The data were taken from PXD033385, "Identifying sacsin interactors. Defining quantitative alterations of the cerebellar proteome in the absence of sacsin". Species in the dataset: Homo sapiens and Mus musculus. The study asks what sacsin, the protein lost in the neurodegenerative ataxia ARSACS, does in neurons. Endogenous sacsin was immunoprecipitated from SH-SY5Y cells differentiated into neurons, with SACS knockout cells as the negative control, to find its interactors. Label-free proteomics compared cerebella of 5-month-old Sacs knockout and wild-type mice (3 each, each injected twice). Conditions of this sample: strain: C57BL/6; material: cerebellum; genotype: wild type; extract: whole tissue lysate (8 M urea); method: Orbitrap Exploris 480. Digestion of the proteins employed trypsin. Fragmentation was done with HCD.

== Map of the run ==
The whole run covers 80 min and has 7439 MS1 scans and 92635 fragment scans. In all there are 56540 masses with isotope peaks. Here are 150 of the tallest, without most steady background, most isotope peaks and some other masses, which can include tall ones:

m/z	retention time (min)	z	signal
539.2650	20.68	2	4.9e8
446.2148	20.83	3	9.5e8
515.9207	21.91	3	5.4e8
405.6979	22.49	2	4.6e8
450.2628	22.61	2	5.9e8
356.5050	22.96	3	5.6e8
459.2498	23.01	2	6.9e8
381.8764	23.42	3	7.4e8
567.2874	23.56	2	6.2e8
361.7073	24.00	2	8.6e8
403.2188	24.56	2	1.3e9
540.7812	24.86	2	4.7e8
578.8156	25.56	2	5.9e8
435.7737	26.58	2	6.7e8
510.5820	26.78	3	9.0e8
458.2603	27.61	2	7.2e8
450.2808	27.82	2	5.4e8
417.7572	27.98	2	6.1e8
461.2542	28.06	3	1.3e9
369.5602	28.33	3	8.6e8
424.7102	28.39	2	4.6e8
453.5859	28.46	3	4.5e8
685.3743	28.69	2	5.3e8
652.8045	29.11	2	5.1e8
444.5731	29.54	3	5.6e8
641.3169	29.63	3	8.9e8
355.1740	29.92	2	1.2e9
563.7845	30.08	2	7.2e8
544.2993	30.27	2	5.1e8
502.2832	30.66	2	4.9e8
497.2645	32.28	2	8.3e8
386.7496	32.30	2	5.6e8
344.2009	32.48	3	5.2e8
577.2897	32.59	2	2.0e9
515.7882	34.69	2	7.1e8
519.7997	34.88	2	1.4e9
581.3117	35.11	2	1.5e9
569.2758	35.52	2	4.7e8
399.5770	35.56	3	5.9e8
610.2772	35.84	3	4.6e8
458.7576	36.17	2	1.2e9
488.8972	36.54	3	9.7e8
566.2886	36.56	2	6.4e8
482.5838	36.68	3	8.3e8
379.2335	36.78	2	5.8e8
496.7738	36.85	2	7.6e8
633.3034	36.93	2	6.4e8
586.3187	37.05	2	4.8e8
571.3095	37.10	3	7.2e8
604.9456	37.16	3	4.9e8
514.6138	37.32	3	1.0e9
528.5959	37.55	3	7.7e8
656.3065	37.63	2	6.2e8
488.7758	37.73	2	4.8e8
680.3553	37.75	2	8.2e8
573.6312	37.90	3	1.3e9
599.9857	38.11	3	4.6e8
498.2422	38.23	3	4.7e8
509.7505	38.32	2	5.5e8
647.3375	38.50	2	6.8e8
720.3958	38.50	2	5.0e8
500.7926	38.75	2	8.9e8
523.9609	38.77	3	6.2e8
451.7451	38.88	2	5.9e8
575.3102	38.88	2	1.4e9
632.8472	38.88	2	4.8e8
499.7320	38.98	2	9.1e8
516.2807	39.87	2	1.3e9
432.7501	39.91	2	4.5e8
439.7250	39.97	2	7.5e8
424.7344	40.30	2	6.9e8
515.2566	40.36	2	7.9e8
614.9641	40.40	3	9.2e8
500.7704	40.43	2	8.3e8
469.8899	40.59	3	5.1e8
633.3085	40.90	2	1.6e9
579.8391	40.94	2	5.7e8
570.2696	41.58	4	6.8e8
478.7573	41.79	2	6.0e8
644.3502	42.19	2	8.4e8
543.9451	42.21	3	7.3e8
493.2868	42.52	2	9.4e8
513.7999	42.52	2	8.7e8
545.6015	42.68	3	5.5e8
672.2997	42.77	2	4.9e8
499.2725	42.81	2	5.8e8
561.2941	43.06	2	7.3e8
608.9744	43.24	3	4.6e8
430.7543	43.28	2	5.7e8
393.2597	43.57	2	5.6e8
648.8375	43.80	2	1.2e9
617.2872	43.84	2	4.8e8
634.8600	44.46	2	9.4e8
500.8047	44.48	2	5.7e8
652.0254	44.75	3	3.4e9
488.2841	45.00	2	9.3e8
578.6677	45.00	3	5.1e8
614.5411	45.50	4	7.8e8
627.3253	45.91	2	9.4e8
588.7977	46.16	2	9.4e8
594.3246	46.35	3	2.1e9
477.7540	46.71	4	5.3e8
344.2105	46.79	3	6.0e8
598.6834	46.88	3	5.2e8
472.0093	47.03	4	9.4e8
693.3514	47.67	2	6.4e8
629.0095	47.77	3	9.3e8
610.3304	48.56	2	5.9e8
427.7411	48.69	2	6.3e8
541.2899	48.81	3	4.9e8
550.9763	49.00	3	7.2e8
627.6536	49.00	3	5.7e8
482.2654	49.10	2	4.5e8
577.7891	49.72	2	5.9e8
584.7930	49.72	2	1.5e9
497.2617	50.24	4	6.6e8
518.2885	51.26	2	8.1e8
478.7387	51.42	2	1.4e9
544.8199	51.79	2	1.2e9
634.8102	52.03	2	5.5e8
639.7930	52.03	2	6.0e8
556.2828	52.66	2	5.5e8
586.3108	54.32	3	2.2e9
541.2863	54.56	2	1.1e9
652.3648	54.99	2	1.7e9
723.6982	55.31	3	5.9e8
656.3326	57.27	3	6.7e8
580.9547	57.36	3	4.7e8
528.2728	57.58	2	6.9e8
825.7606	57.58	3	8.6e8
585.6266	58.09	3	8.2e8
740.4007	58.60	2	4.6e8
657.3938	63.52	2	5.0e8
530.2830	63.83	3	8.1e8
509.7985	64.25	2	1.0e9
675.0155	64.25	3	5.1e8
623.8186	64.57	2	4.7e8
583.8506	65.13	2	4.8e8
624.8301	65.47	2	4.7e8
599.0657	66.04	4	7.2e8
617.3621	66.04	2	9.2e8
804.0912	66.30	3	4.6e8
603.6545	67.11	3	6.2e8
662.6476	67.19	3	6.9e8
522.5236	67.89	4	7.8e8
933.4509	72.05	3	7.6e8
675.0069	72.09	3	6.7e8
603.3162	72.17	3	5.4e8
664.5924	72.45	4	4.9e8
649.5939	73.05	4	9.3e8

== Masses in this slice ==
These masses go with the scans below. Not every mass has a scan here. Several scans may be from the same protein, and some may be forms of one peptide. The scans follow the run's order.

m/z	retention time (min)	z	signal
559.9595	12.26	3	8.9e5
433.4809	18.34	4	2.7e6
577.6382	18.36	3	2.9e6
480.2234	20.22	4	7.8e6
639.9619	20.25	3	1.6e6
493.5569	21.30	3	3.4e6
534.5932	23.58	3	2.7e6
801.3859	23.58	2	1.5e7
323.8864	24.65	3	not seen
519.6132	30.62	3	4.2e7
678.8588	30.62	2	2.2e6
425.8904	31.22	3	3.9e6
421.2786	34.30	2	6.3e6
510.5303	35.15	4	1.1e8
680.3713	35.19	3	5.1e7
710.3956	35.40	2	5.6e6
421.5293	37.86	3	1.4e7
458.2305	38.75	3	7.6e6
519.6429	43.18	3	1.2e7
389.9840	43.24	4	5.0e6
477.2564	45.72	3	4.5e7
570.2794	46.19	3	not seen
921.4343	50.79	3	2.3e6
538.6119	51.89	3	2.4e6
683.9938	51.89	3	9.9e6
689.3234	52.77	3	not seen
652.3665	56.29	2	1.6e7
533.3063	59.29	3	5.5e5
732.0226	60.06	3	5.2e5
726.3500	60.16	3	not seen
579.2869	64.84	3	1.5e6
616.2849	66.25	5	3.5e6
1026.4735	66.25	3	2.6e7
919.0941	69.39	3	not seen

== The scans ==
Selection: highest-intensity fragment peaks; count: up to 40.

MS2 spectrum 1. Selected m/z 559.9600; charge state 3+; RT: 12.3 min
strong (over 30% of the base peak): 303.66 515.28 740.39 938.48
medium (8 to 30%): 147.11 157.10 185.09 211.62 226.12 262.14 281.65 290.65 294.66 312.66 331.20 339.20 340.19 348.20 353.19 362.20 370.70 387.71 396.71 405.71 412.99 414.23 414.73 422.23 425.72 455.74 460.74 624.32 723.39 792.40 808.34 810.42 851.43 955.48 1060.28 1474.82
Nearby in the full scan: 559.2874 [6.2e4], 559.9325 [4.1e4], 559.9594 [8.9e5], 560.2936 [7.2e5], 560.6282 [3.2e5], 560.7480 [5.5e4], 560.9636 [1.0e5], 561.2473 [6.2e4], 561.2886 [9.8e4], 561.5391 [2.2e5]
Fragment annotation:
  147.11 y1 +K
  331.20 y3 +PS
  515.28 y5 +PS
  740.39 y7 +PQ
  370.70 y7^2
  955.48 y9 +SQ
  422.23 b4
  211.62 b4^2
  262.14 b5^2 +T
  624.32 b6 +T
  312.66 b6^2
  723.39 b7 +V
  362.20 b7^2
  810.42 b8 +S
  405.71 b8^2
  938.48 b9 +Q
  157.10 y3-H2O^2
  851.43 y8-NH3
  425.72 y8-H2O^2
  303.66 b6-H2O^2
  353.19 b7-H2O^2
  792.40 b8-H2O
  396.71 b8-H2O^2
  460.74 b9-H2O^2
  185.09 internal PS
  226.12 internal QP
Rank 1: RGAHTTVSQPQPSPSK, 99%
Source protein: NCK-interacting protein with SH3 domain (Nckipsd, Q9ESJ4)

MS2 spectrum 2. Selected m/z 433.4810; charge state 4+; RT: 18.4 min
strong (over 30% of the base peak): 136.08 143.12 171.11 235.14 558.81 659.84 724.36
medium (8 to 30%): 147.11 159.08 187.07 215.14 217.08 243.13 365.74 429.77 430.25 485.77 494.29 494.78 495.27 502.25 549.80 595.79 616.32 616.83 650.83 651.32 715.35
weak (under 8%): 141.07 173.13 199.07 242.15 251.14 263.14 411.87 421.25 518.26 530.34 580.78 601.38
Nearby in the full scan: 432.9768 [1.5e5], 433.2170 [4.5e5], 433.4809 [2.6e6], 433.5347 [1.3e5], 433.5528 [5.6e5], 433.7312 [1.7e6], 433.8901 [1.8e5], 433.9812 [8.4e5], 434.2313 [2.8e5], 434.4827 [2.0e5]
Fragment annotation:
  147.11 y1 +K
  365.74 y6^2
  429.77 y7^2 +Q
  494.29 y8^2 +E
  558.81 y9^2 +E
  616.32 y10^2 +D
  659.84 y11^2 +S
  724.36 y12^2 +E
  171.11 b2 +AV
  485.77 y8-NH3^2
  549.80 y9-H2O^2
  650.83 y11-H2O^2
  651.32 y11-NH3^2
  715.35 y12-H2O^2
  143.12 a2
  199.07 internal ES-H2O
  215.14 internal TL
  217.08 internal ES
  243.13 internal IE
Rank 1: AVIESDEEQGRTLRK, 99%
Source protein: Secernin-1 (Scrn1, Q9CZC8)

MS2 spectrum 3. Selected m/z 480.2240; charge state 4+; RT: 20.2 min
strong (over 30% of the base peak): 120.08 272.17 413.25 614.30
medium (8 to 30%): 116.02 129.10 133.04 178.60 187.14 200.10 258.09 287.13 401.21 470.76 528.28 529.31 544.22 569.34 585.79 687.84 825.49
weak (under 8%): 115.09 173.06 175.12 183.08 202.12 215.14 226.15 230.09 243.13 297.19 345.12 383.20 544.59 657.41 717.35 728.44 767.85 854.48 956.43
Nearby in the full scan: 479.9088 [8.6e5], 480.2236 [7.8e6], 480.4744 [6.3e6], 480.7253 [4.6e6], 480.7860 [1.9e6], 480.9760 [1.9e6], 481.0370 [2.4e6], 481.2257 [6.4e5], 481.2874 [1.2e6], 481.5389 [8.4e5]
Fragment annotation:
  175.12 y1 +R
  272.17 y2 +P
  401.21 y3 +E
  529.31 y4 +K
  657.41 y5 +K
  728.44 y6 +A
  825.49 y7 +P
  413.25 y7^2
  470.76 y8^2 +D
  528.28 y9^2 +D
  585.79 y10^2 +D
  614.30 y11^2 +G
  687.84 y12^2 +F
  767.85 y13^2 +C(+57.02)
  544.59 y14^3 +P
  200.10 b2 +AQ
  287.13 b3 +S
  544.22 b5 +PC(+57.02)
  383.20 y3-H2O
  183.08 b2-NH3
  173.06 internal GD
  230.09 internal PC(+57.02)-CO
  258.09 internal PC(+57.02)
  297.19 internal PAK
  345.12 internal SPC(+57.02)
  120.08 immonium F
  133.04 immonium C(cam)
Rank 1: AQSPC(+57.02)FGDDDPAKKEPR, 99%
Source protein: Secernin-1 (Scrn1, Q9CZC8)

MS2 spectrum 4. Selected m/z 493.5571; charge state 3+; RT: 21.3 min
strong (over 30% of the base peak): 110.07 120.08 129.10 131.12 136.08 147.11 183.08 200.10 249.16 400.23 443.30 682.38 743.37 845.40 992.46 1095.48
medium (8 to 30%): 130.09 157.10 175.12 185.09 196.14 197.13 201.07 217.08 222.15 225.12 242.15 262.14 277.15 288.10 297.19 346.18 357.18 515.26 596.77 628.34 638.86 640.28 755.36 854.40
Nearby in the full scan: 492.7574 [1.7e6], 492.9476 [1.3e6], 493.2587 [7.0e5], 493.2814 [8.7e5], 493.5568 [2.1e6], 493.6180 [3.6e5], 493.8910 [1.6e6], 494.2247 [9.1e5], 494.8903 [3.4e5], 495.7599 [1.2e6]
Fragment annotation:
  147.11 y1 +K
  443.30 y4 +PAK
  222.15 y4^2
  845.40 y8
  992.46 y9 +F
  1095.48 y10 +C
  596.77 y11^2 +P
  640.28 y12^2 +S
  200.10 b2 +AQ
  129.10 y1-H2O
  130.09 y1-NH3
  183.08 b2-NH3
  288.10 internal SPC
  297.19 internal PAK
  120.08 immonium F
Rank 1: AQSPCFGDDDPAKK, 99%
Source protein: Secernin-1 (Scrn1, Q9CZC8)

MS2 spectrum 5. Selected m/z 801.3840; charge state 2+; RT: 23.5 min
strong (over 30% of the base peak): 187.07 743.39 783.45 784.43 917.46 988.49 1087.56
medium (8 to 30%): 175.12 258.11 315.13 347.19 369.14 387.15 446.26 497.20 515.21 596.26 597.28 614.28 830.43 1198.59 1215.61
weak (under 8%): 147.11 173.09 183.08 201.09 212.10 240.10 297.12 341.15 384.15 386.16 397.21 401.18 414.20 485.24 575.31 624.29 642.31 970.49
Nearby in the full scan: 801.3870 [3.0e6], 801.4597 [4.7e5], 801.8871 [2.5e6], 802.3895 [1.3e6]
Fragment annotation:
  147.11 y1 +K
  347.19 y3 +AE
  446.26 y4 +V
  575.31 y5 +E
  743.39 y7 +PA
  830.43 y8 +S
  917.46 y9 +S
  988.49 y10 +A
  1087.56 y11 +V
  1215.61 y12 +Q
  201.09 b2 +EA
  258.11 b3 +G
  387.15 b4 +E
  515.21 b5 +Q
  614.28 b6 +V
  970.49 y10-H2O
  1198.59 y12-NH3
  183.08 b2-H2O
  240.10 b3-H2O
  369.14 b4-H2O
  497.20 b5-H2O
  596.26 b6-H2O
  173.09 a2
  187.07 internal GE
  297.12 internal GEQ-H2O
  315.13 internal GEQ
  397.21 internal PAEV
  414.20 internal GEQV
Rank 1: EAGEQVASSPAEVAEK, 99%
Source protein: 3-hydroxyisobutyrate dehydrogenase, mitochondrial (Hibadh, Q99L13)

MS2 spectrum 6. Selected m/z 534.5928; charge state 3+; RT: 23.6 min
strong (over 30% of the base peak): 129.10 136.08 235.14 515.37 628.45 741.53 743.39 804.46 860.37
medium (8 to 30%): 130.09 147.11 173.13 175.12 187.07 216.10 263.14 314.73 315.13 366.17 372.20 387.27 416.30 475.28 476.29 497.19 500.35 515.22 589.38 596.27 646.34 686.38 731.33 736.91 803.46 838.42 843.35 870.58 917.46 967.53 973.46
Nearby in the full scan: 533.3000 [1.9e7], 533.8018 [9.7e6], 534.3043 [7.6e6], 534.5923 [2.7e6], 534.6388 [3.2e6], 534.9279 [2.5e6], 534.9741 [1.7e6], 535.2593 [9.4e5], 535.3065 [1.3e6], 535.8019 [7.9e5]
The same neutral mass as scan 5, at another charge and at about the same time. The peaks in common include that scan's y1, y7 and y9.
Fragment annotation:
  147.11 y1 +K
  646.34 y6
  743.39 y7 +P
  372.20 y7^2
  917.46 y9 +SS
  129.10 y1-H2O
  130.09 y1-NH3
  596.27 b6-H2O
Rank 1: EAGEQVASSPAEVAEK, 90%
Source protein: 3-hydroxyisobutyrate dehydrogenase, mitochondrial (Hibadh, Q99L13)
Another precursor seems to contribute: KTSGNQDEILVIRK (3+, m/z 534.30): y3 416.30, y4 515.37, y5 628.45, b7 731.33, y6 741.53, b8 860.37, y7 870.58, b9 973.46

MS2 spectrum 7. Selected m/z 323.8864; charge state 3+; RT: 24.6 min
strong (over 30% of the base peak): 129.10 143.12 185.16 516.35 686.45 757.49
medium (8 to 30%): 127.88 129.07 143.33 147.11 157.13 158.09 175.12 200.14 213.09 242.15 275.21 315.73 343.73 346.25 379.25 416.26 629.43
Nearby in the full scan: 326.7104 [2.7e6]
Fragment annotation:
  147.11 y1 +K
  275.21 y2 +K
  346.25 y3 +A
  516.35 y5 +GL
  629.43 y6 +I
  686.45 y7 +G
  343.73 y7^2
  757.49 y8 +A
  379.25 y8^2
  129.10 y1-H2O
  185.16 a2
  129.07 internal AG
  200.14 internal AK
  242.15 internal IAG
Rank 1: VIAGIGLAKK, 99%
Source protein: E3 ubiquitin-protein ligase NEDD4 (Nedd4, P46935)

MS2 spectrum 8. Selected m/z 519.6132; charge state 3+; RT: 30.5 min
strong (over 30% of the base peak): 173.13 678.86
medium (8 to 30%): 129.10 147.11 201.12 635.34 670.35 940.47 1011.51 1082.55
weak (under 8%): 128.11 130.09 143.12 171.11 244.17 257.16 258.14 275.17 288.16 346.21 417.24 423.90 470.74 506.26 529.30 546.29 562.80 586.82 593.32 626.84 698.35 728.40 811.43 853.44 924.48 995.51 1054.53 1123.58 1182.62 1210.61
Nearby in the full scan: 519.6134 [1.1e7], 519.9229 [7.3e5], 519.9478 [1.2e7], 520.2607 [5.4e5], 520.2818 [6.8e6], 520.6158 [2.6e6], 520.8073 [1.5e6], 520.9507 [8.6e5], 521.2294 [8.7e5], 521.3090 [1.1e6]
Fragment annotation:
  147.11 y1 +K
  275.17 y2 +Q
  346.21 y3 +A
  417.24 y4 +A
  546.29 y5 +E
  529.30 y9^2
  586.82 y10^2 +D
  635.34 y11^2 +P
  678.86 y12^2 +S
  728.40 y13^2 +V
  201.12 b2 +TV
  288.16 b3 +S
  129.10 y1-H2O
  130.09 y1-NH3
  257.16 y2-H2O
  258.14 y2-NH3
  626.84 y11-NH3^2
  670.35 y12-NH3^2
  173.13 a2
Rank 1: TVSPDRLELEAAQK, 99%
Source protein: Importin subunit beta-1 (Kpnb1, P70168)

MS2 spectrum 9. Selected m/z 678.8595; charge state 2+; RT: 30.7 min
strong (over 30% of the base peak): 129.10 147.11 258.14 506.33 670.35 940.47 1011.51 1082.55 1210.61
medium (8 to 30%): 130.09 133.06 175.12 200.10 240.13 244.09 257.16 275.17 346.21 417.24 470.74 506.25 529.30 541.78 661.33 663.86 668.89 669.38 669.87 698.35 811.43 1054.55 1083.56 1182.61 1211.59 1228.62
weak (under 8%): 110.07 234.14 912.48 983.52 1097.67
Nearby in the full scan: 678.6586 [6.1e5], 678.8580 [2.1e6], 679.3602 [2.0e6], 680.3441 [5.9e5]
Relative to scan 8, the neutral mass is about 200.11 Da lighter. The two peak together, so the shorter may have broken off the longer in the ion source. Recurring here: that scan's y1, y2, y3, y4 and y9^2.
Fragment annotation:
  147.11 y1 +K
  275.17 y2 +Q
  346.21 y3 +A
  417.24 y4 +A
  529.30 y9^2
  698.35 b6
  811.43 b7 +L
  940.47 b8 +E
  470.74 b8^2
  1011.51 b9 +A
  1082.55 b10 +A
  541.78 b10^2
  1210.61 b11 +Q
  129.10 y1-H2O
  130.09 y1-NH3
  257.16 y2-H2O
  258.14 y2-NH3
  912.48 a8
  983.52 a9
  1054.55 a10
  1182.61 a11
  670.35 prec-NH3^2
  200.10 internal AQ
Rank 1: SPDRLELEAAQK, 99%
Source protein: Importin subunit beta-1 (Kpnb1, P70168)

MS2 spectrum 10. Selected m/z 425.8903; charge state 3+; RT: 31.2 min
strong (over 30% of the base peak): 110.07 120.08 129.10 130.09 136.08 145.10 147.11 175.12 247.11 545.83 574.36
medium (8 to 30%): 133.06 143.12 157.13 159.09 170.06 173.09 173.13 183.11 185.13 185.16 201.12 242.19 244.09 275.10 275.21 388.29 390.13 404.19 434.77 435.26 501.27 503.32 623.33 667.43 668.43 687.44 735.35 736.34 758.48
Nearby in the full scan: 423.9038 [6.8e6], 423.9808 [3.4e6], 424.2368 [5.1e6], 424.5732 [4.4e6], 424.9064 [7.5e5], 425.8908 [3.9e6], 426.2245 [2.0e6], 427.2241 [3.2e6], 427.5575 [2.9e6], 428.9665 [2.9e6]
Fragment annotation:
  147.11 y1 +K
  275.21 y2 +K
  388.29 y3 +L
  503.32 y4 +D
  574.36 y5 +A
  687.44 y6 +L
  758.48 y7 +A
  275.10 b2 +(-18.01)-EY
  390.13 b3 +D
  129.10 y1-H2O
  130.09 y1-NH3
  434.77 y8-H2O^2
  435.26 y8-NH3^2
  247.11 a2
  157.13 internal AL-CO
  185.13 internal AL
  242.19 internal LK
  244.09 internal DQ
  136.08 immonium Y
Rank 1: (-18.01)-EYDQALADLKK, 50%
Source protein: Peptidyl-prolyl cis-trans isomerase D (Ppid, Q9CR16), if the peptide is right

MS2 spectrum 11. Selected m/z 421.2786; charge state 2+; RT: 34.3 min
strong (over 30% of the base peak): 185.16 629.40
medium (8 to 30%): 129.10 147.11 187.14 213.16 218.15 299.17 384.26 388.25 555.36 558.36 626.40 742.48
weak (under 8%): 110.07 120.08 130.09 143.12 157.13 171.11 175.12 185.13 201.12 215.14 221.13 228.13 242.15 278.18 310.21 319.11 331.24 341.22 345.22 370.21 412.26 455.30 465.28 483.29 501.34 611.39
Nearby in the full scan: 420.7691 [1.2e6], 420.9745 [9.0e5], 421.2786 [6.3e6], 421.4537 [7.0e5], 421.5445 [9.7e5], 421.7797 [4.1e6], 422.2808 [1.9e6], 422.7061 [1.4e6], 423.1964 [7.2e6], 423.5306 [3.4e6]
Compared with scan 7, the neutral mass is about 128.09 Da lighter. Recurring here: that scan's y1. Shifted by that mass: scan 7's y3 to 218.15 (y2 here), y5 to 388.25 (y4 here), y6 to 501.34 (y5 here), y7 to 558.36 (y6 here), y8 to 629.40 (y7 here).
Fragment annotation:
  147.11 y1 +K
  218.15 y2 +A
  331.24 y3 +L
  388.25 y4 +G
  501.34 y5 +I
  558.36 y6 +G
  629.40 y7 +A
  742.48 y8 +I
  213.16 b2 +VI
  341.22 b4 +AG
  129.10 y1-H2O
  130.09 y1-NH3
  201.12 y2-NH3
  185.16 a2
  143.12 internal GI-CO
  157.13 internal IA-CO
  171.11 internal GI
  185.13 internal IA
  228.13 internal GIG
  242.15 internal IAG
  299.17 internal AGIG
Rank 1: VIAGIGLAK, 99%
Source protein: E3 ubiquitin-protein ligase NEDD4 (Nedd4, P46935)

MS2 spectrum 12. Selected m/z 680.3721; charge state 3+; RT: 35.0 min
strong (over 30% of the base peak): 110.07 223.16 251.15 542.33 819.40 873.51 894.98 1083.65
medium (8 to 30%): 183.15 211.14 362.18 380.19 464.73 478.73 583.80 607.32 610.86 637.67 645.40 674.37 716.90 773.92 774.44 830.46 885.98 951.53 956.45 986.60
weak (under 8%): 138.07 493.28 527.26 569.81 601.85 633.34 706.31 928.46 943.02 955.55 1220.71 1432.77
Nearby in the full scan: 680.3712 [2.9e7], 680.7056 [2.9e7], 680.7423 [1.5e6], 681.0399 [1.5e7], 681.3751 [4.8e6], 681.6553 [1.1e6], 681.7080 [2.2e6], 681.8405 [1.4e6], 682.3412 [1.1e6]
Fragment annotation:
  645.40 y5
  774.44 y6 +E
  873.51 y7 +V
  986.60 y8 +I
  1083.65 y9 +P
  542.33 y9^2
  1220.71 y10 +H
  610.86 y10^2
  716.90 y12^2 +PD
  773.92 y13^2 +N
  830.46 y14^2 +I
  894.98 y15^2 +E
  951.53 y16^2 +L
  251.15 b2 +HL
  380.19 b3 +E
  493.28 b4 +I
  607.32 b5 +N
  819.40 b7 +PD
  956.45 b8 +H
  478.73 b8^2
  527.26 b9^2 +P
  583.80 b10^2 +I
  633.34 b11^2 +V
  601.85 y10-H2O^2
  885.98 y15-H2O^2
  943.02 y16-NH3^2
  362.18 b3-H2O
  223.16 a2
  928.46 a8
  674.37 prec-H2O^3
  183.15 internal PI-CO
  211.14 internal PI
  110.07 immonium H
Rank 1: HLEINPDHPIVETLRQK, 99%
Source protein: Heat shock protein HSP 90-beta (Hsp90ab1, P11499)

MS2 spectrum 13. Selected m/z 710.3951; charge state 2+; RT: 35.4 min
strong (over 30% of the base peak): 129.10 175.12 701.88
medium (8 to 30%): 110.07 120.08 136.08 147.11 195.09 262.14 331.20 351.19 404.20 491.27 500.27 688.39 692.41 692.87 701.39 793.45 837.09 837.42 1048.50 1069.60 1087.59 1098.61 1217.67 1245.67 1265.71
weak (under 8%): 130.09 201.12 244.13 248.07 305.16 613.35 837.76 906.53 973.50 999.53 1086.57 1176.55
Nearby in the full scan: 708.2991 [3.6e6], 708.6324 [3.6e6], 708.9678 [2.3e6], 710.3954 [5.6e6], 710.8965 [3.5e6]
Fragment annotation:
  175.12 y1 +R
  692.41 y6
  793.45 y7 +T
  906.53 y8 +L
  1069.60 y9 +Y
  613.35 y10^2 +R
  195.09 b2 +HG
  351.19 b3 +R
  999.53 b9
  500.27 b9^2
  1098.61 b10 +V
  1245.67 b11 +F
  305.16 y2-NH3
  1265.71 y11-NH3
  491.27 b9-H2O^2
  701.39 prec-H2O^2
  701.88 prec-NH3^2
  201.12 internal TV
  110.07 immonium H
  120.08 immonium F
  136.08 immonium Y
Rank 1: HGRYLTVATVFR, 99%
Source protein: Tubulin beta-3 chain (Tubb3, Q9ERD7) (or a close relative)

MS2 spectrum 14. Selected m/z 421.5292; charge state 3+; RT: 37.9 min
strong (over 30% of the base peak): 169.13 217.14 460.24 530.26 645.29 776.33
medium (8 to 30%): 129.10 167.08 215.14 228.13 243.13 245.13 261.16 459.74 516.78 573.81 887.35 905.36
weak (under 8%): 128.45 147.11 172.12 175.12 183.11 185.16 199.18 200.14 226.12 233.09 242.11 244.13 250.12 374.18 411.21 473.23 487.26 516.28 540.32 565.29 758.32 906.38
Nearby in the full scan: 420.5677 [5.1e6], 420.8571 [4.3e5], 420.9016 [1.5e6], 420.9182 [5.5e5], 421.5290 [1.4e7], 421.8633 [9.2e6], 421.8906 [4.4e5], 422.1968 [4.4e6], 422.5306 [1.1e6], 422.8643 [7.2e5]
Fragment annotation:
  147.11 y1 +K
  261.16 y2 +N
  473.23 y4 +T(-18.01)E
  530.26 y5 +G
  645.29 y6 +D
  776.33 y7 +M
  905.36 y8 +E
  245.13 b2 +LM
  487.26 b4 +IE
  129.10 y1-H2O
  244.13 y2-NH3
  758.32 y7-H2O
  887.35 y8-H2O
  217.14 a2
  215.14 internal IE-CO
  243.13 internal IE
  374.18 internal MIE
Rank 1: LMIEMDGT(-18.01)ENK, 60%; or LMIEMDGTE(-18.01)NK, 25%
Positional isomers that this scan does not fully resolve.
Source protein: Alpha-enolase (Eno1, P17182)

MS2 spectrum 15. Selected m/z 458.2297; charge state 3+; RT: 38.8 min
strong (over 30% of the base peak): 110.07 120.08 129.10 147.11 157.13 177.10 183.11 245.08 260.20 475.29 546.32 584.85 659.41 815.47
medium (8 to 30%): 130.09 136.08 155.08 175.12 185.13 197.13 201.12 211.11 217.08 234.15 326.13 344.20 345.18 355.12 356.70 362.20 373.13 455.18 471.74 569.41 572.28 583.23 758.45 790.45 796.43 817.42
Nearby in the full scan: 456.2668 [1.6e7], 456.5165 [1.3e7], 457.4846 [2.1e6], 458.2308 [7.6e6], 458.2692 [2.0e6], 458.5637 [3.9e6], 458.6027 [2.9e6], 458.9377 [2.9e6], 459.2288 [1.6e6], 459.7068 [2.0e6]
Fragment annotation:
  147.11 y1 +K
  234.15 y2 +S
  362.20 y3 +Q
  475.29 y4 +I
  546.32 y5 +A
  659.41 y6 +L
  790.45 y7 +M
  211.11 b2 +(-18.01)-EV
  326.13 b3 +D
  455.18 b4 +E
  583.23 b5 +Q
  129.10 y1-H2O
  130.09 y1-NH3
  344.20 y3-H2O
  345.18 y3-NH3
  183.11 a2
  355.12 internal DEQ-H2O
  373.13 internal DEQ
Rank 1: (-18.01)-EVDEQMLAIQSK, 70%
Source protein: Tubulin beta-3 chain (Tubb3, Q9ERD7) (or a close relative), if the peptide is right

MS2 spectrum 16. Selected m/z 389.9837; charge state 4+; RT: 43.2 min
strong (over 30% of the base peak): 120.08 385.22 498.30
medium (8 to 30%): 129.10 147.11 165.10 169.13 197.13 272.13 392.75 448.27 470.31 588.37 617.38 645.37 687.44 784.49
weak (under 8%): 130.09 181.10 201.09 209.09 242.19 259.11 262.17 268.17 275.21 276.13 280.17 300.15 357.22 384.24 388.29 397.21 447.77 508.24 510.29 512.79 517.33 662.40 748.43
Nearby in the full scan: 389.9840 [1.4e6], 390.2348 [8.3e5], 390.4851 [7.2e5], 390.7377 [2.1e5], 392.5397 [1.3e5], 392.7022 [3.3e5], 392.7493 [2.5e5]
Fragment annotation:
  147.11 y1 +K
  275.21 y2 +K
  388.29 y3 +L
  517.33 y4 +E
  588.37 y5 +A
  687.44 y6 +V
  784.49 y7 +P
  392.75 y7^2
  262.17 y7^3
  272.13 b2 +RD
  385.22 b3 +L
  498.30 b4 +L
  645.37 b5 +F
  129.10 y1-H2O
  130.09 y1-NH3
  384.24 y7-NH3^2
  447.77 y8-H2O^2
  448.27 y8-NH3^2
  357.22 a3
  470.31 a4
  617.38 a5
  169.13 internal PV-CO
  197.13 internal PV
  201.09 internal AE
  242.19 internal LK
  268.17 internal PVA
  276.13 internal FQ
  300.15 internal VAE
  397.21 internal PVAE
  510.29 internal PVAEL
  120.08 immonium F
Rank 1: RDLLFQPVAELKK, 99%
Source protein: ATP-dependent 6-phosphofructokinase, platelet type (Pfkp, Q9WUA3)

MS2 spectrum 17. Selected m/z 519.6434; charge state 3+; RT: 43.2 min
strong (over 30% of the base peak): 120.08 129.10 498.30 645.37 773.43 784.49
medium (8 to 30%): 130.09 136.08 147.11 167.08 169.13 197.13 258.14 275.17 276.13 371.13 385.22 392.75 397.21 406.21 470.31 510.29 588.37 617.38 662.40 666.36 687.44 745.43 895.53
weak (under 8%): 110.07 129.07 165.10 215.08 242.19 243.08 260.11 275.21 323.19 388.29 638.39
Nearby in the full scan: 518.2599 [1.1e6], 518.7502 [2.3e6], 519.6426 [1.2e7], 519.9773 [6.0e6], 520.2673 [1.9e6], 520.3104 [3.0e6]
The same neutral mass as scan 16, in a different charge state and at about the same time. Shared peaks include that scan's b5, y1, y2, y3, y5, y6, y7 and y7^2.
Fragment annotation:
  147.11 y1 +K
  275.21 y2 +K
  388.29 y3 +L
  588.37 y5 +AE
  687.44 y6 +V
  784.49 y7 +P
  392.75 y7^2
  385.22 b3 +RDL
  498.30 b4 +L
  645.37 b5 +F
  323.19 b5^2
  773.43 b6 +Q
  129.10 y1-H2O
  130.09 y1-NH3
  895.53 y8-NH3
  470.31 a4
  617.38 a5
  745.43 a6
  169.13 internal PV-CO
  197.13 internal PV
  242.19 internal LK
  276.13 internal FQ
  397.21 internal PVAE
  510.29 internal PVAEL
  638.39 internal PVAELK
  120.08 immonium F
Rank 1: RDLLFQPVAELKK, 99%
Source protein: ATP-dependent 6-phosphofructokinase, platelet type (Pfkp, Q9WUA3)

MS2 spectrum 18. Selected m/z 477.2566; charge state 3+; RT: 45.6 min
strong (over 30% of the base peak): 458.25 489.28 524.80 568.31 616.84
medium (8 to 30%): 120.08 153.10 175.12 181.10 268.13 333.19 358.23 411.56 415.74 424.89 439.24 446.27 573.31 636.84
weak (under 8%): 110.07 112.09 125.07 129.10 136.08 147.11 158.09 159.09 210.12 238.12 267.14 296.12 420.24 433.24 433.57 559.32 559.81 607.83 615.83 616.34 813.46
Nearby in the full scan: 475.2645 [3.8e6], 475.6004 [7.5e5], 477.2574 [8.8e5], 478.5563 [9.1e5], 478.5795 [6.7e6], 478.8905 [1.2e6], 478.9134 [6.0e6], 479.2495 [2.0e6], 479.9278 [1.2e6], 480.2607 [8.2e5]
Fragment annotation:
  175.12 y1 +R
  333.19 y3 +AS
  446.27 y4 +L
  358.23 y6^2 +RI
  415.74 y7^2 +D
  489.28 y8^2 +F
  524.80 y9^2 +A
  568.31 y10^2 +S
  616.84 y11^2 +P
  411.56 y11^3
  439.24 y12^3 +T(-18.01)
  458.25 y13^3 +G
  158.09 y1-NH3
  813.46 y7-NH3
  559.81 y10-NH3^2
  607.83 y11-H2O^2
  153.10 internal T(-18.01)P-CO
  181.10 internal T(-18.01)P
  238.12 internal GT(-18.01)P
  268.13 internal T(-18.01)PS
  112.09 immonium R-NH3
  120.08 immonium F
Rank 1: GGT(-18.01)PSAFDRILASR, 85%
Source protein: ATP-dependent 6-phosphofructokinase, platelet type (Pfkp, Q9WUA3)

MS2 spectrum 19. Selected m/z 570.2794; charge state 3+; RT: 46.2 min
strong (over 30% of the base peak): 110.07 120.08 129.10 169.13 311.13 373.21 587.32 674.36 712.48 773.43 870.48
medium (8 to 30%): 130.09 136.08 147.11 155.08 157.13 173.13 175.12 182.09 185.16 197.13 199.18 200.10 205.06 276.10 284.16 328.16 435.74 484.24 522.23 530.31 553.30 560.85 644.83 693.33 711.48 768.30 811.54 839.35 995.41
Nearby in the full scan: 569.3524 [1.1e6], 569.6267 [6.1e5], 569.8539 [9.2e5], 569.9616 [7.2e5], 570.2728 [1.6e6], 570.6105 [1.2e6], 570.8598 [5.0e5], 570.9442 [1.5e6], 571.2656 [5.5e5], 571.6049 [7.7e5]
Fragment annotation:
  175.12 y1 +R
  530.31 y6
  587.32 y7 +G
  674.36 y8 +S
  773.43 y9 +V
  870.48 y10 +P
  435.74 y10^2
  205.06 b2 +M(+15.99)G
  276.10 b3 +A
  522.23 b5 +VF
  768.30 b7 +MD
  839.35 b8 +A
  169.13 internal PV-CO
  197.13 internal PV
  200.10 internal GAA
  284.16 internal PVS
  120.08 immonium F
Rank 1: M(+15.99)GAVFMDAPVSGGVGAAR, 90%
Source protein: 3-hydroxyisobutyrate dehydrogenase, mitochondrial (Hibadh, Q99L13)

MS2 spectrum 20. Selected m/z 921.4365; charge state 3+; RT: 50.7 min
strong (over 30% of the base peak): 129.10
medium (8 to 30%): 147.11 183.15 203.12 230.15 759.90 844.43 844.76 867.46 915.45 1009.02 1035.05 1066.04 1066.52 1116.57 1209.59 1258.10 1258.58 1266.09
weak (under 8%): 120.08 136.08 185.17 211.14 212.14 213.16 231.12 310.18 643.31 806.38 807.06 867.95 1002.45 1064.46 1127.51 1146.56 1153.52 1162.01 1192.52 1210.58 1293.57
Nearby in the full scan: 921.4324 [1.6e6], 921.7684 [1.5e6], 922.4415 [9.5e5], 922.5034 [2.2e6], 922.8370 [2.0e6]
Fragment annotation:
  147.11 y1 +K
  310.18 y2 +Y
  643.31 y5 +GEF
  806.38 y6 +Y
  1064.46 y8 +EE
  1192.52 y9 +Q
  1293.57 y10 +T
  1002.45 y16^2
  1162.01 y18^2 +W(+31.99)T
  230.15 b2 +TK
  1153.52 b19^2
  129.10 y1-H2O
  1258.58 y20-NH3^2
  212.14 b2-H2O
  915.45 prec-H2O^3
  120.08 immonium F
  136.08 immonium Y
Rank 1: TKPIW(+31.99)TRNPDDITQEEYGEFYK, 85%
Source protein: Heat shock protein HSP 90-beta (Hsp90ab1, P11499)

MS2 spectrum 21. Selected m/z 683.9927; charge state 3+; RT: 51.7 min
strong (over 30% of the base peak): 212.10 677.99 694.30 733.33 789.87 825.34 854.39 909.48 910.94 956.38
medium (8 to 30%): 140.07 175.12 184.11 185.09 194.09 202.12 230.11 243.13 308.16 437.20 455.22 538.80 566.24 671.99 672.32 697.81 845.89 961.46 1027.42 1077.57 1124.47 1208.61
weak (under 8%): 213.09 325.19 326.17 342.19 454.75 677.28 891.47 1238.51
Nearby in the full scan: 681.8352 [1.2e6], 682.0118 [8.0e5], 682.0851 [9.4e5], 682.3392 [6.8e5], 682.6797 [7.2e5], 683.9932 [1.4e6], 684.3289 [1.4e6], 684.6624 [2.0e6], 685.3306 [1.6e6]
Fragment annotation:
  175.12 y1 +R
  437.20 y3 +MM
  566.24 y4 +E
  694.30 y5 +Q
  825.34 y6 +M
  956.38 y7 +M
  1027.42 y8 +A
  1124.47 y9 +P
  1238.51 y10 +N
  697.81 y11^2 +R
  733.33 y12^2 +A
  789.87 y13^2 +L
  854.39 y14^2 +E
  910.94 y15^2 +L
  961.46 y16^2 +T
  230.11 b2 +QT
  677.28 y5-NH3
  845.89 y14-NH3^2
  212.10 b2-H2O
  213.09 b2-NH3
  325.19 b3-H2O
  326.17 b3-NH3
  909.48 b8-NH3
  454.75 b8-H2O^2
  1077.57 b10-NH3
  538.80 b10-H2O^2
  1208.61 b11-NH3
  202.12 a2
  677.99 prec-H2O^3
  243.13 internal LE
  342.19 internal ARN
Rank 1: QTLELARNPAMMQEMMR, 65%; or QTLEIARNPAMMQEMMR, 30%
Mass alone cannot separate the I and L versions.
Source protein: Ubiquilin-1 (Ubqln1, Q8R317) (or a close relative)

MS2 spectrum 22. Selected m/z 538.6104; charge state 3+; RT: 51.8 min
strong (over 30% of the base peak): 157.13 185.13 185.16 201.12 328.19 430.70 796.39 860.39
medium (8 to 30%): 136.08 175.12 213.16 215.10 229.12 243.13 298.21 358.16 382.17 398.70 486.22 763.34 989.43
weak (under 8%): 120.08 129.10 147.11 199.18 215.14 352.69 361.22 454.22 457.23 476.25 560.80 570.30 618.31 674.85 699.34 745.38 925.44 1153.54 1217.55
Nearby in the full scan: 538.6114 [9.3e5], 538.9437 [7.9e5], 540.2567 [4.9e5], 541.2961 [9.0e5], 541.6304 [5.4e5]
Fragment annotation:
  175.12 y1 +R
  361.22 y3 +SV
  476.25 y4 +D
  763.34 y7 +GT(-18.01)M(+15.99)
  382.17 y7^2
  860.39 y8 +P
  430.70 y8^2
  989.43 y9 +E
  1217.55 y11 +DL
  185.13 b2 +AI
  298.21 b3 +L
  699.34 y7-CH4SO
  796.39 y8-CH4SO
  398.70 y8-CH4SO^2
  925.44 y9-CH4SO
  486.22 y9-H2O^2
  1153.54 y11-CH4SO
  157.13 a2
  185.16 internal LV-CO
  201.12 internal DL-CO
  213.16 internal LV
  215.10 internal VD
  215.14 internal LE-CO
  229.12 internal DL
  243.13 internal LE
  328.19 internal LVD
  358.16 internal DLE
  457.23 internal VDLE
Rank 1: AILVDLEPGT(-18.01)M(+15.99)DSVR, 85%
Source protein: Tubulin beta-3 chain (Tubb3, Q9ERD7) (or a close relative)

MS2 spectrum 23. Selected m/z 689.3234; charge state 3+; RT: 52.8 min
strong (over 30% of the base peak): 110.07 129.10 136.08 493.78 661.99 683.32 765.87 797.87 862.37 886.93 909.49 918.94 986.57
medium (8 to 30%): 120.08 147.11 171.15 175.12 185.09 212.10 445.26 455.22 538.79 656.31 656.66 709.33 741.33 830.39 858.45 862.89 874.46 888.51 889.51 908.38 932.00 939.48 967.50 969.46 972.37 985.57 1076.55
Fragment annotation:
  175.12 y1 +R
  972.37 y7
  741.33 y12^2
  797.87 y13^2 +L
  862.37 y14^2 +E
  918.94 y15^2 +L
  969.46 y16^2 +T
  908.38 y7-CH4SO
  709.33 y12-CH4SO^2
  830.39 y14-CH4SO^2
  212.10 b2-H2O
  455.22 b4-NH3
  909.49 b8-NH3
  538.79 b10-H2O^2
  683.32 prec-H2O^3
Rank 1: QTLELARNPAMM(+15.99)QEMMR, 30%; or QTLELARNPAM(+15.99)MQEMMR, 25%; or QTLEIARNPAMM(+15.99)QEMMR, 15%; or QTLELARNPAMMQEM(+15.99)MR, 10%
Source protein: Ubiquilin-1 (Ubqln1, Q8R317) (or a close relative)

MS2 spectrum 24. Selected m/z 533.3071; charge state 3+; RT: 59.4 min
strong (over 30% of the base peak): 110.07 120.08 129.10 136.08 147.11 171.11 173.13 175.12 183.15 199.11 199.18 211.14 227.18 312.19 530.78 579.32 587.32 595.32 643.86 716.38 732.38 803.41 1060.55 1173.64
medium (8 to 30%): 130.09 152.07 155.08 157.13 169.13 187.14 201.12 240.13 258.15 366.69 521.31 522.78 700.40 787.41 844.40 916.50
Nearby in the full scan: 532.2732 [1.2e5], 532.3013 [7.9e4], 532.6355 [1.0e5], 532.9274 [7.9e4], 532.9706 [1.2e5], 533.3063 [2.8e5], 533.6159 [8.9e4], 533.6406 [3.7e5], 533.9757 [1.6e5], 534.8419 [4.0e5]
Fragment annotation:
  175.12 y1 +R
  579.32 y4 +QIY
  732.38 y5 +H(+15.99)
  366.69 y5^2
  803.41 y6 +A
  916.50 y7 +L
  1060.55 y9 +GS
  530.78 y9^2
  1173.64 y10 +L
  587.32 y10^2
  643.86 y11^2 +L
  700.40 y12^2 +I
  199.11 b2 +TP
  312.19 b3 +I
  171.11 a2
  173.13 internal SL-CO
  183.15 internal PI-CO
  199.18 internal IL-CO
  201.12 internal SL
  211.14 internal PI
  227.18 internal IL
  240.13 internal LGS-H2O
  258.15 internal LGS
  110.07 immonium H
  136.08 immonium Y
Rank 1: TPILLGSLAH(+15.99)QIYR, 70%
Source protein: 3-hydroxyisobutyrate dehydrogenase, mitochondrial (Hibadh, Q99L13), if the peptide is right

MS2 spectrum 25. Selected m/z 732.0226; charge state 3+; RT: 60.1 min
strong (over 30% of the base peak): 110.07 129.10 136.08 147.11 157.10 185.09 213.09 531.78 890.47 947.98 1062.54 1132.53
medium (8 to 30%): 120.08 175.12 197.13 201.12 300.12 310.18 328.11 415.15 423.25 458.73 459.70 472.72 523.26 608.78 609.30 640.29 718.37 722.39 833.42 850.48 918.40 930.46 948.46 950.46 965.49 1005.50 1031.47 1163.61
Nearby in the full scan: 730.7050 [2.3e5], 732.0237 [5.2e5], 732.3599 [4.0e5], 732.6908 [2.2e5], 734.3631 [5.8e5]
Fragment annotation:
  147.11 y1 +K
  310.18 y2 +Y
  965.49 y8
  1062.54 y9 +P
  531.78 y9^2
  1163.61 y10 +T
  890.47 y15^2
  947.98 y16^2 +D
  1005.50 y17^2 +D
  185.09 b2 +SP
  300.12 b3 +D
  415.15 b4 +D
  918.40 b8
  459.70 b8^2
  1031.47 b9 +I
  1132.53 b10 +T
  129.10 y1-H2O
  948.46 y8-NH3
  523.26 y9-NH3^2
  833.42 y14-NH3^2
  157.10 a2
  213.09 internal PD
  328.11 internal PDD
  640.29 internal PDQLAD
  136.08 immonium Y
Rank 1: SPDDPSRYITPDQLADLYK, 99%
Source protein: Alpha-enolase (Eno1, P17182)

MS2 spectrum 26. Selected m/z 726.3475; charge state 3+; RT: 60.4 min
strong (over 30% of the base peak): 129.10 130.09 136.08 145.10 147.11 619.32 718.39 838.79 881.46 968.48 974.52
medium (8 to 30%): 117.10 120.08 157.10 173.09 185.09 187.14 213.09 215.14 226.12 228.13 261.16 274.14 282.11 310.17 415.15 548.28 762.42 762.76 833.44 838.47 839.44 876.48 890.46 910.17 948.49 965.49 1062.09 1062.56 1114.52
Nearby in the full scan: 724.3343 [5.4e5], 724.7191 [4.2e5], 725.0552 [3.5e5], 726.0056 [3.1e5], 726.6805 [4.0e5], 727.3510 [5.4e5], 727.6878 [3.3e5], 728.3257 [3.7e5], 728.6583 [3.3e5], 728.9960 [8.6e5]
Fragment annotation: no assignments
Rank 1: unidentified

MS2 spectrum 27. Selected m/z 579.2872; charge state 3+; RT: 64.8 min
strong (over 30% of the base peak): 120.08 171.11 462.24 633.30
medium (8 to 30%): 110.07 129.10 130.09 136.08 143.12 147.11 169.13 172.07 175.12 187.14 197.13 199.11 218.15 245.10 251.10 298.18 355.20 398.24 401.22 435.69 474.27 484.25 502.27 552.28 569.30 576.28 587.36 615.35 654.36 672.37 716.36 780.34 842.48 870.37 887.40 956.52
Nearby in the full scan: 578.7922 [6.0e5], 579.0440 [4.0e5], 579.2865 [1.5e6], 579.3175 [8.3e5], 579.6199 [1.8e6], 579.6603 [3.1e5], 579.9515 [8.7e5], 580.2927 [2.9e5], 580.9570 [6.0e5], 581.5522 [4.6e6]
Fragment annotation:
  147.11 y1 +K
  218.15 y2 +A
  462.24 y4 +PM(+15.99)
  576.28 y5 +N
  633.30 y6 +G
  780.34 y7 +M(+15.99)
  199.11 b2 +TP
  298.18 b3 +V
  355.20 b4 +G
  502.27 b5 +F
  615.35 b6 +I
  672.37 b7 +G
  842.48 b9 +LG
  956.52 b10 +N
  129.10 y1-H2O
  130.09 y1-NH3
  398.24 y4-CH4SO
  569.30 y6-CH4SO
  887.40 y9-CH4SO
  484.25 b5-H2O
  654.36 b7-H2O
  171.11 a2
  474.27 a5
  587.36 a6
  169.13 internal PV-CO
  172.07 internal GN
  197.13 internal PV
  245.10 internal PM(+15.99)
  401.22 internal PVGF
  120.08 immonium F
Rank 1: TPVGFIGLGNM(+15.99)GNPM(+15.99)AK, 98%
Source protein: 3-hydroxyisobutyrate dehydrogenase, mitochondrial (Hibadh, Q99L13)

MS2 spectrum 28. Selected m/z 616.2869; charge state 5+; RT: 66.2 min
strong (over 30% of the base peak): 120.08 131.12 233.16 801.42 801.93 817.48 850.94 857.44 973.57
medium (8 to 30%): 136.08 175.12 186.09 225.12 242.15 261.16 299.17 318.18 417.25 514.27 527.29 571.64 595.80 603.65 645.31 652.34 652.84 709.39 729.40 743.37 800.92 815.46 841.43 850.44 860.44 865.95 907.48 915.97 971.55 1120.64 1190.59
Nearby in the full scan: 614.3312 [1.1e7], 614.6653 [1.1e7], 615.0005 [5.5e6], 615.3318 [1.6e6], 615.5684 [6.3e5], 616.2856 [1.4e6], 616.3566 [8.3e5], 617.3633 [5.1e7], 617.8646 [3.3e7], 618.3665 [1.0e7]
Fragment annotation:
  175.12 y1 +R
  417.25 y3 +LE
  860.44 y7
  527.29 y4-H2O
  120.08 immonium F
  136.08 immonium Y
Rank 1: FWEVISDEHGIDPSGNYVGDSDLQLER, 60%
Source protein: Tubulin beta-3 chain (Tubb3, Q9ERD7), if the peptide is right

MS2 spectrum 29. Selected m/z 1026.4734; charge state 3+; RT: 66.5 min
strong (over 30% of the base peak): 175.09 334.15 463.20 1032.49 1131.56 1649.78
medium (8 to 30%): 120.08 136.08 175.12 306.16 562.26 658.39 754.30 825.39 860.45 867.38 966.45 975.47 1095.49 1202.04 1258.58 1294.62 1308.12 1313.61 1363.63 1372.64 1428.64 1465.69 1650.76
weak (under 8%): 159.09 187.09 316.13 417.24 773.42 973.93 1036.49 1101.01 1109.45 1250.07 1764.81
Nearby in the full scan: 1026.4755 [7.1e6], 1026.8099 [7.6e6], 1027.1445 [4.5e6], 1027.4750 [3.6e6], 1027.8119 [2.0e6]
Fragment annotation:
  175.12 y1 +R
  417.24 y3 +LE
  658.39 y5 +LQ
  773.42 y6 +D
  860.45 y7 +S
  975.47 y8 +D
  1032.49 y9 +G
  1131.56 y10 +V
  1294.62 y11 +Y
  1465.69 y13 +GN
  1649.78 y15 +PS
  825.39 y15^2
  1764.81 y16 +D
  1036.49 y19^2 +HGI
  1101.01 y20^2 +E
  1202.04 y22^2 +SD
  1258.58 y23^2 +I
  1308.12 y24^2 +V
  1372.64 y25^2 +E
  334.15 b2 +FW
  463.20 b3 +E
  562.26 b4 +V
  1313.61 b11
  1428.64 b12 +D
  973.93 b17^2
  1250.07 y23-NH3^2
  1363.63 y25-H2O^2
  306.16 a2
  316.13 internal WE
  120.08 immonium F
  136.08 immonium Y
  159.09 immonium W
Rank 1: FWEVISDEHGIDPSGNYVGDSDLQLER, 99%
Source protein: Tubulin beta-3 chain (Tubb3, Q9ERD7)

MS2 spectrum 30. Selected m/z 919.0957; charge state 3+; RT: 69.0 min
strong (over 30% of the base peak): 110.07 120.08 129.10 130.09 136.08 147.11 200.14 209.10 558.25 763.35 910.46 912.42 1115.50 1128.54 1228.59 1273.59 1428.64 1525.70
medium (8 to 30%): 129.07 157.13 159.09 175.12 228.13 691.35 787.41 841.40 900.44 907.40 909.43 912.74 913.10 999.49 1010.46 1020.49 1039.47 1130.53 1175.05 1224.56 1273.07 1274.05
Fragment annotation:
  147.11 y1 +K
  1039.47 y8
  1428.64 y11 +PYE
  1525.70 y12 +P
  763.35 y12^2
  1273.07 y20^2
  209.10 b2 +AH
  1115.50 b9
  558.25 b9^2
  1228.59 b10 +L
  129.10 y1-H2O
  130.09 y1-NH3
  912.42 prec-H2O^3
  912.74 prec-NH3^3
  110.07 immonium H
  120.08 immonium F
  136.08 immonium Y
  159.09 immonium W
Rank 1: AHTC(+57.02)FNRLDLPPYESFDELWDK isolated at M+2, 90%
Source protein: E3 ubiquitin-protein ligase NEDD4 (Nedd4, P46935)

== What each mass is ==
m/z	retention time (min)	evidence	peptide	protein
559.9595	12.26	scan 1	RGAHTTVSQPQPSPSK	Nckipsd
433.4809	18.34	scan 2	AVIESDEEQGRTLRK	Scrn1
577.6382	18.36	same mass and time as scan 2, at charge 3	AVIESDEEQGRTLRK	Scrn1
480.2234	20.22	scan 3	AQSPC(+57.02)FGDDDPAKKEPR	Scrn1
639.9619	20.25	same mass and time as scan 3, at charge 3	AQSPC(+57.02)FGDDDPAKKEPR	Scrn1
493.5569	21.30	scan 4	AQSPCFGDDDPAKK	Scrn1
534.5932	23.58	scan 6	EAGEQVASSPAEVAEK	Hibadh
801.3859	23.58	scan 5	EAGEQVASSPAEVAEK	Hibadh
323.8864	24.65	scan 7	VIAGIGLAKK	Nedd4
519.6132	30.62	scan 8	TVSPDRLELEAAQK	Kpnb1
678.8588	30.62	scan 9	SPDRLELEAAQK	Kpnb1
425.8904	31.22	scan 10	(-18.01)-EYDQALADLKK (uncertain)	Ppid, if the peptide is right
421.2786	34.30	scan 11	VIAGIGLAK	Nedd4
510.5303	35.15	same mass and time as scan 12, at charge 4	HLEINPDHPIVETLRQK	Hsp90ab1
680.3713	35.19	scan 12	HLEINPDHPIVETLRQK	Hsp90ab1
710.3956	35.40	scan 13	HGRYLTVATVFR	Tubb3 (or a close relative)
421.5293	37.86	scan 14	LMIEMDGT(-18.01)ENK (site uncertain)	Eno1
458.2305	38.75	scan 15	(-18.01)-EVDEQMLAIQSK (uncertain)	Tubb3 (or a close relative), if the peptide is right
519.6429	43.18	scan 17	RDLLFQPVAELKK	Pfkp
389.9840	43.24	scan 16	RDLLFQPVAELKK	Pfkp
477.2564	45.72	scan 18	GGT(-18.01)PSAFDRILASR	Pfkp
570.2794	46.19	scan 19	M(+15.99)GAVFMDAPVSGGVGAAR	Hibadh
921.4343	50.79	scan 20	TKPIW(+31.99)TRNPDDITQEEYGEFYK	Hsp90ab1
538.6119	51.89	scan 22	AILVDLEPGT(-18.01)M(+15.99)DSVR	Tubb3 (or a close relative)
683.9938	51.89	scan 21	QTLELARNPAMMQEMMR (I or L uncertain)	Ubqln1 (or a close relative)
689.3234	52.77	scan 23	QTLELARNPAMM(+15.99)QEMMR (site uncertain)	Ubqln1 (or a close relative)
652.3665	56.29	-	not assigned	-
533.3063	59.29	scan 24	TPILLGSLAH(+15.99)QIYR (uncertain)	Hibadh, if the peptide is right
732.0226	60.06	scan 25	SPDDPSRYITPDQLADLYK	Eno1
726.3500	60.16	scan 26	not assigned	-
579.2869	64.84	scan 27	TPVGFIGLGNM(+15.99)GNPM(+15.99)AK	Hibadh
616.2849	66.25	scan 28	FWEVISDEHGIDPSGNYVGDSDLQLER (uncertain)	Tubb3, if the peptide is right
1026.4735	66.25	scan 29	FWEVISDEHGIDPSGNYVGDSDLQLER	Tubb3
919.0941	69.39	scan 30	AHTC(+57.02)FNRLDLPPYESFDELWDK isolated at M+2	Nedd4

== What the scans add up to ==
- Scans 2, 3 and 4: 3 peptides of Secernin-1 (Scrn1, Q9CZC8). These scans cover residues 320-336 and 356-370 of its 414 residues.
- Scans 5, 6, 19 and 27: 3 peptides of 3-hydroxyisobutyrate dehydrogenase, mitochondrial (Hibadh, Q99L13). These scans cover residues 39-55, 79-94 and 149-166 of its 335 residues. Scan 24 may belong here too.
- Scans 7, 11 and 30: 3 peptides of E3 ubiquitin-protein ligase NEDD4 (Nedd4, P46935). These scans cover residues 84-93 and 851-872 of its 887 residues.
- Scans 8 and 9: 2 peptides of Importin subunit beta-1 (Kpnb1, P70168). These scans cover residues 10-23 of its 876 residues.
- Scans 12 and 20: 2 peptides of Heat shock protein HSP 90-beta (Hsp90ab1, P11499). These scans cover residues 285-306 and 625-641 of its 724 residues.
- Scans 13, 22 and 29: 3 peptides of Tubulin beta-3 chain (Tubb3, Q9ERD7). These scans cover residues 20-46, 63-77 and 307-318 of its 450 residues. 2 of the peptides could also come from a close relative. Scans 15 and 28 may belong here too.
- Scans 14 and 25: 2 peptides of Alpha-enolase (Eno1, P17182). These scans cover residues 93-103 and 263-281 of its 434 residues.
- Scans 16, 17 and 18: 2 peptides of ATP-dependent 6-phosphofructokinase, platelet type (Pfkp, Q9WUA3). These scans cover residues 310-323 and 724-736 of its 784 residues.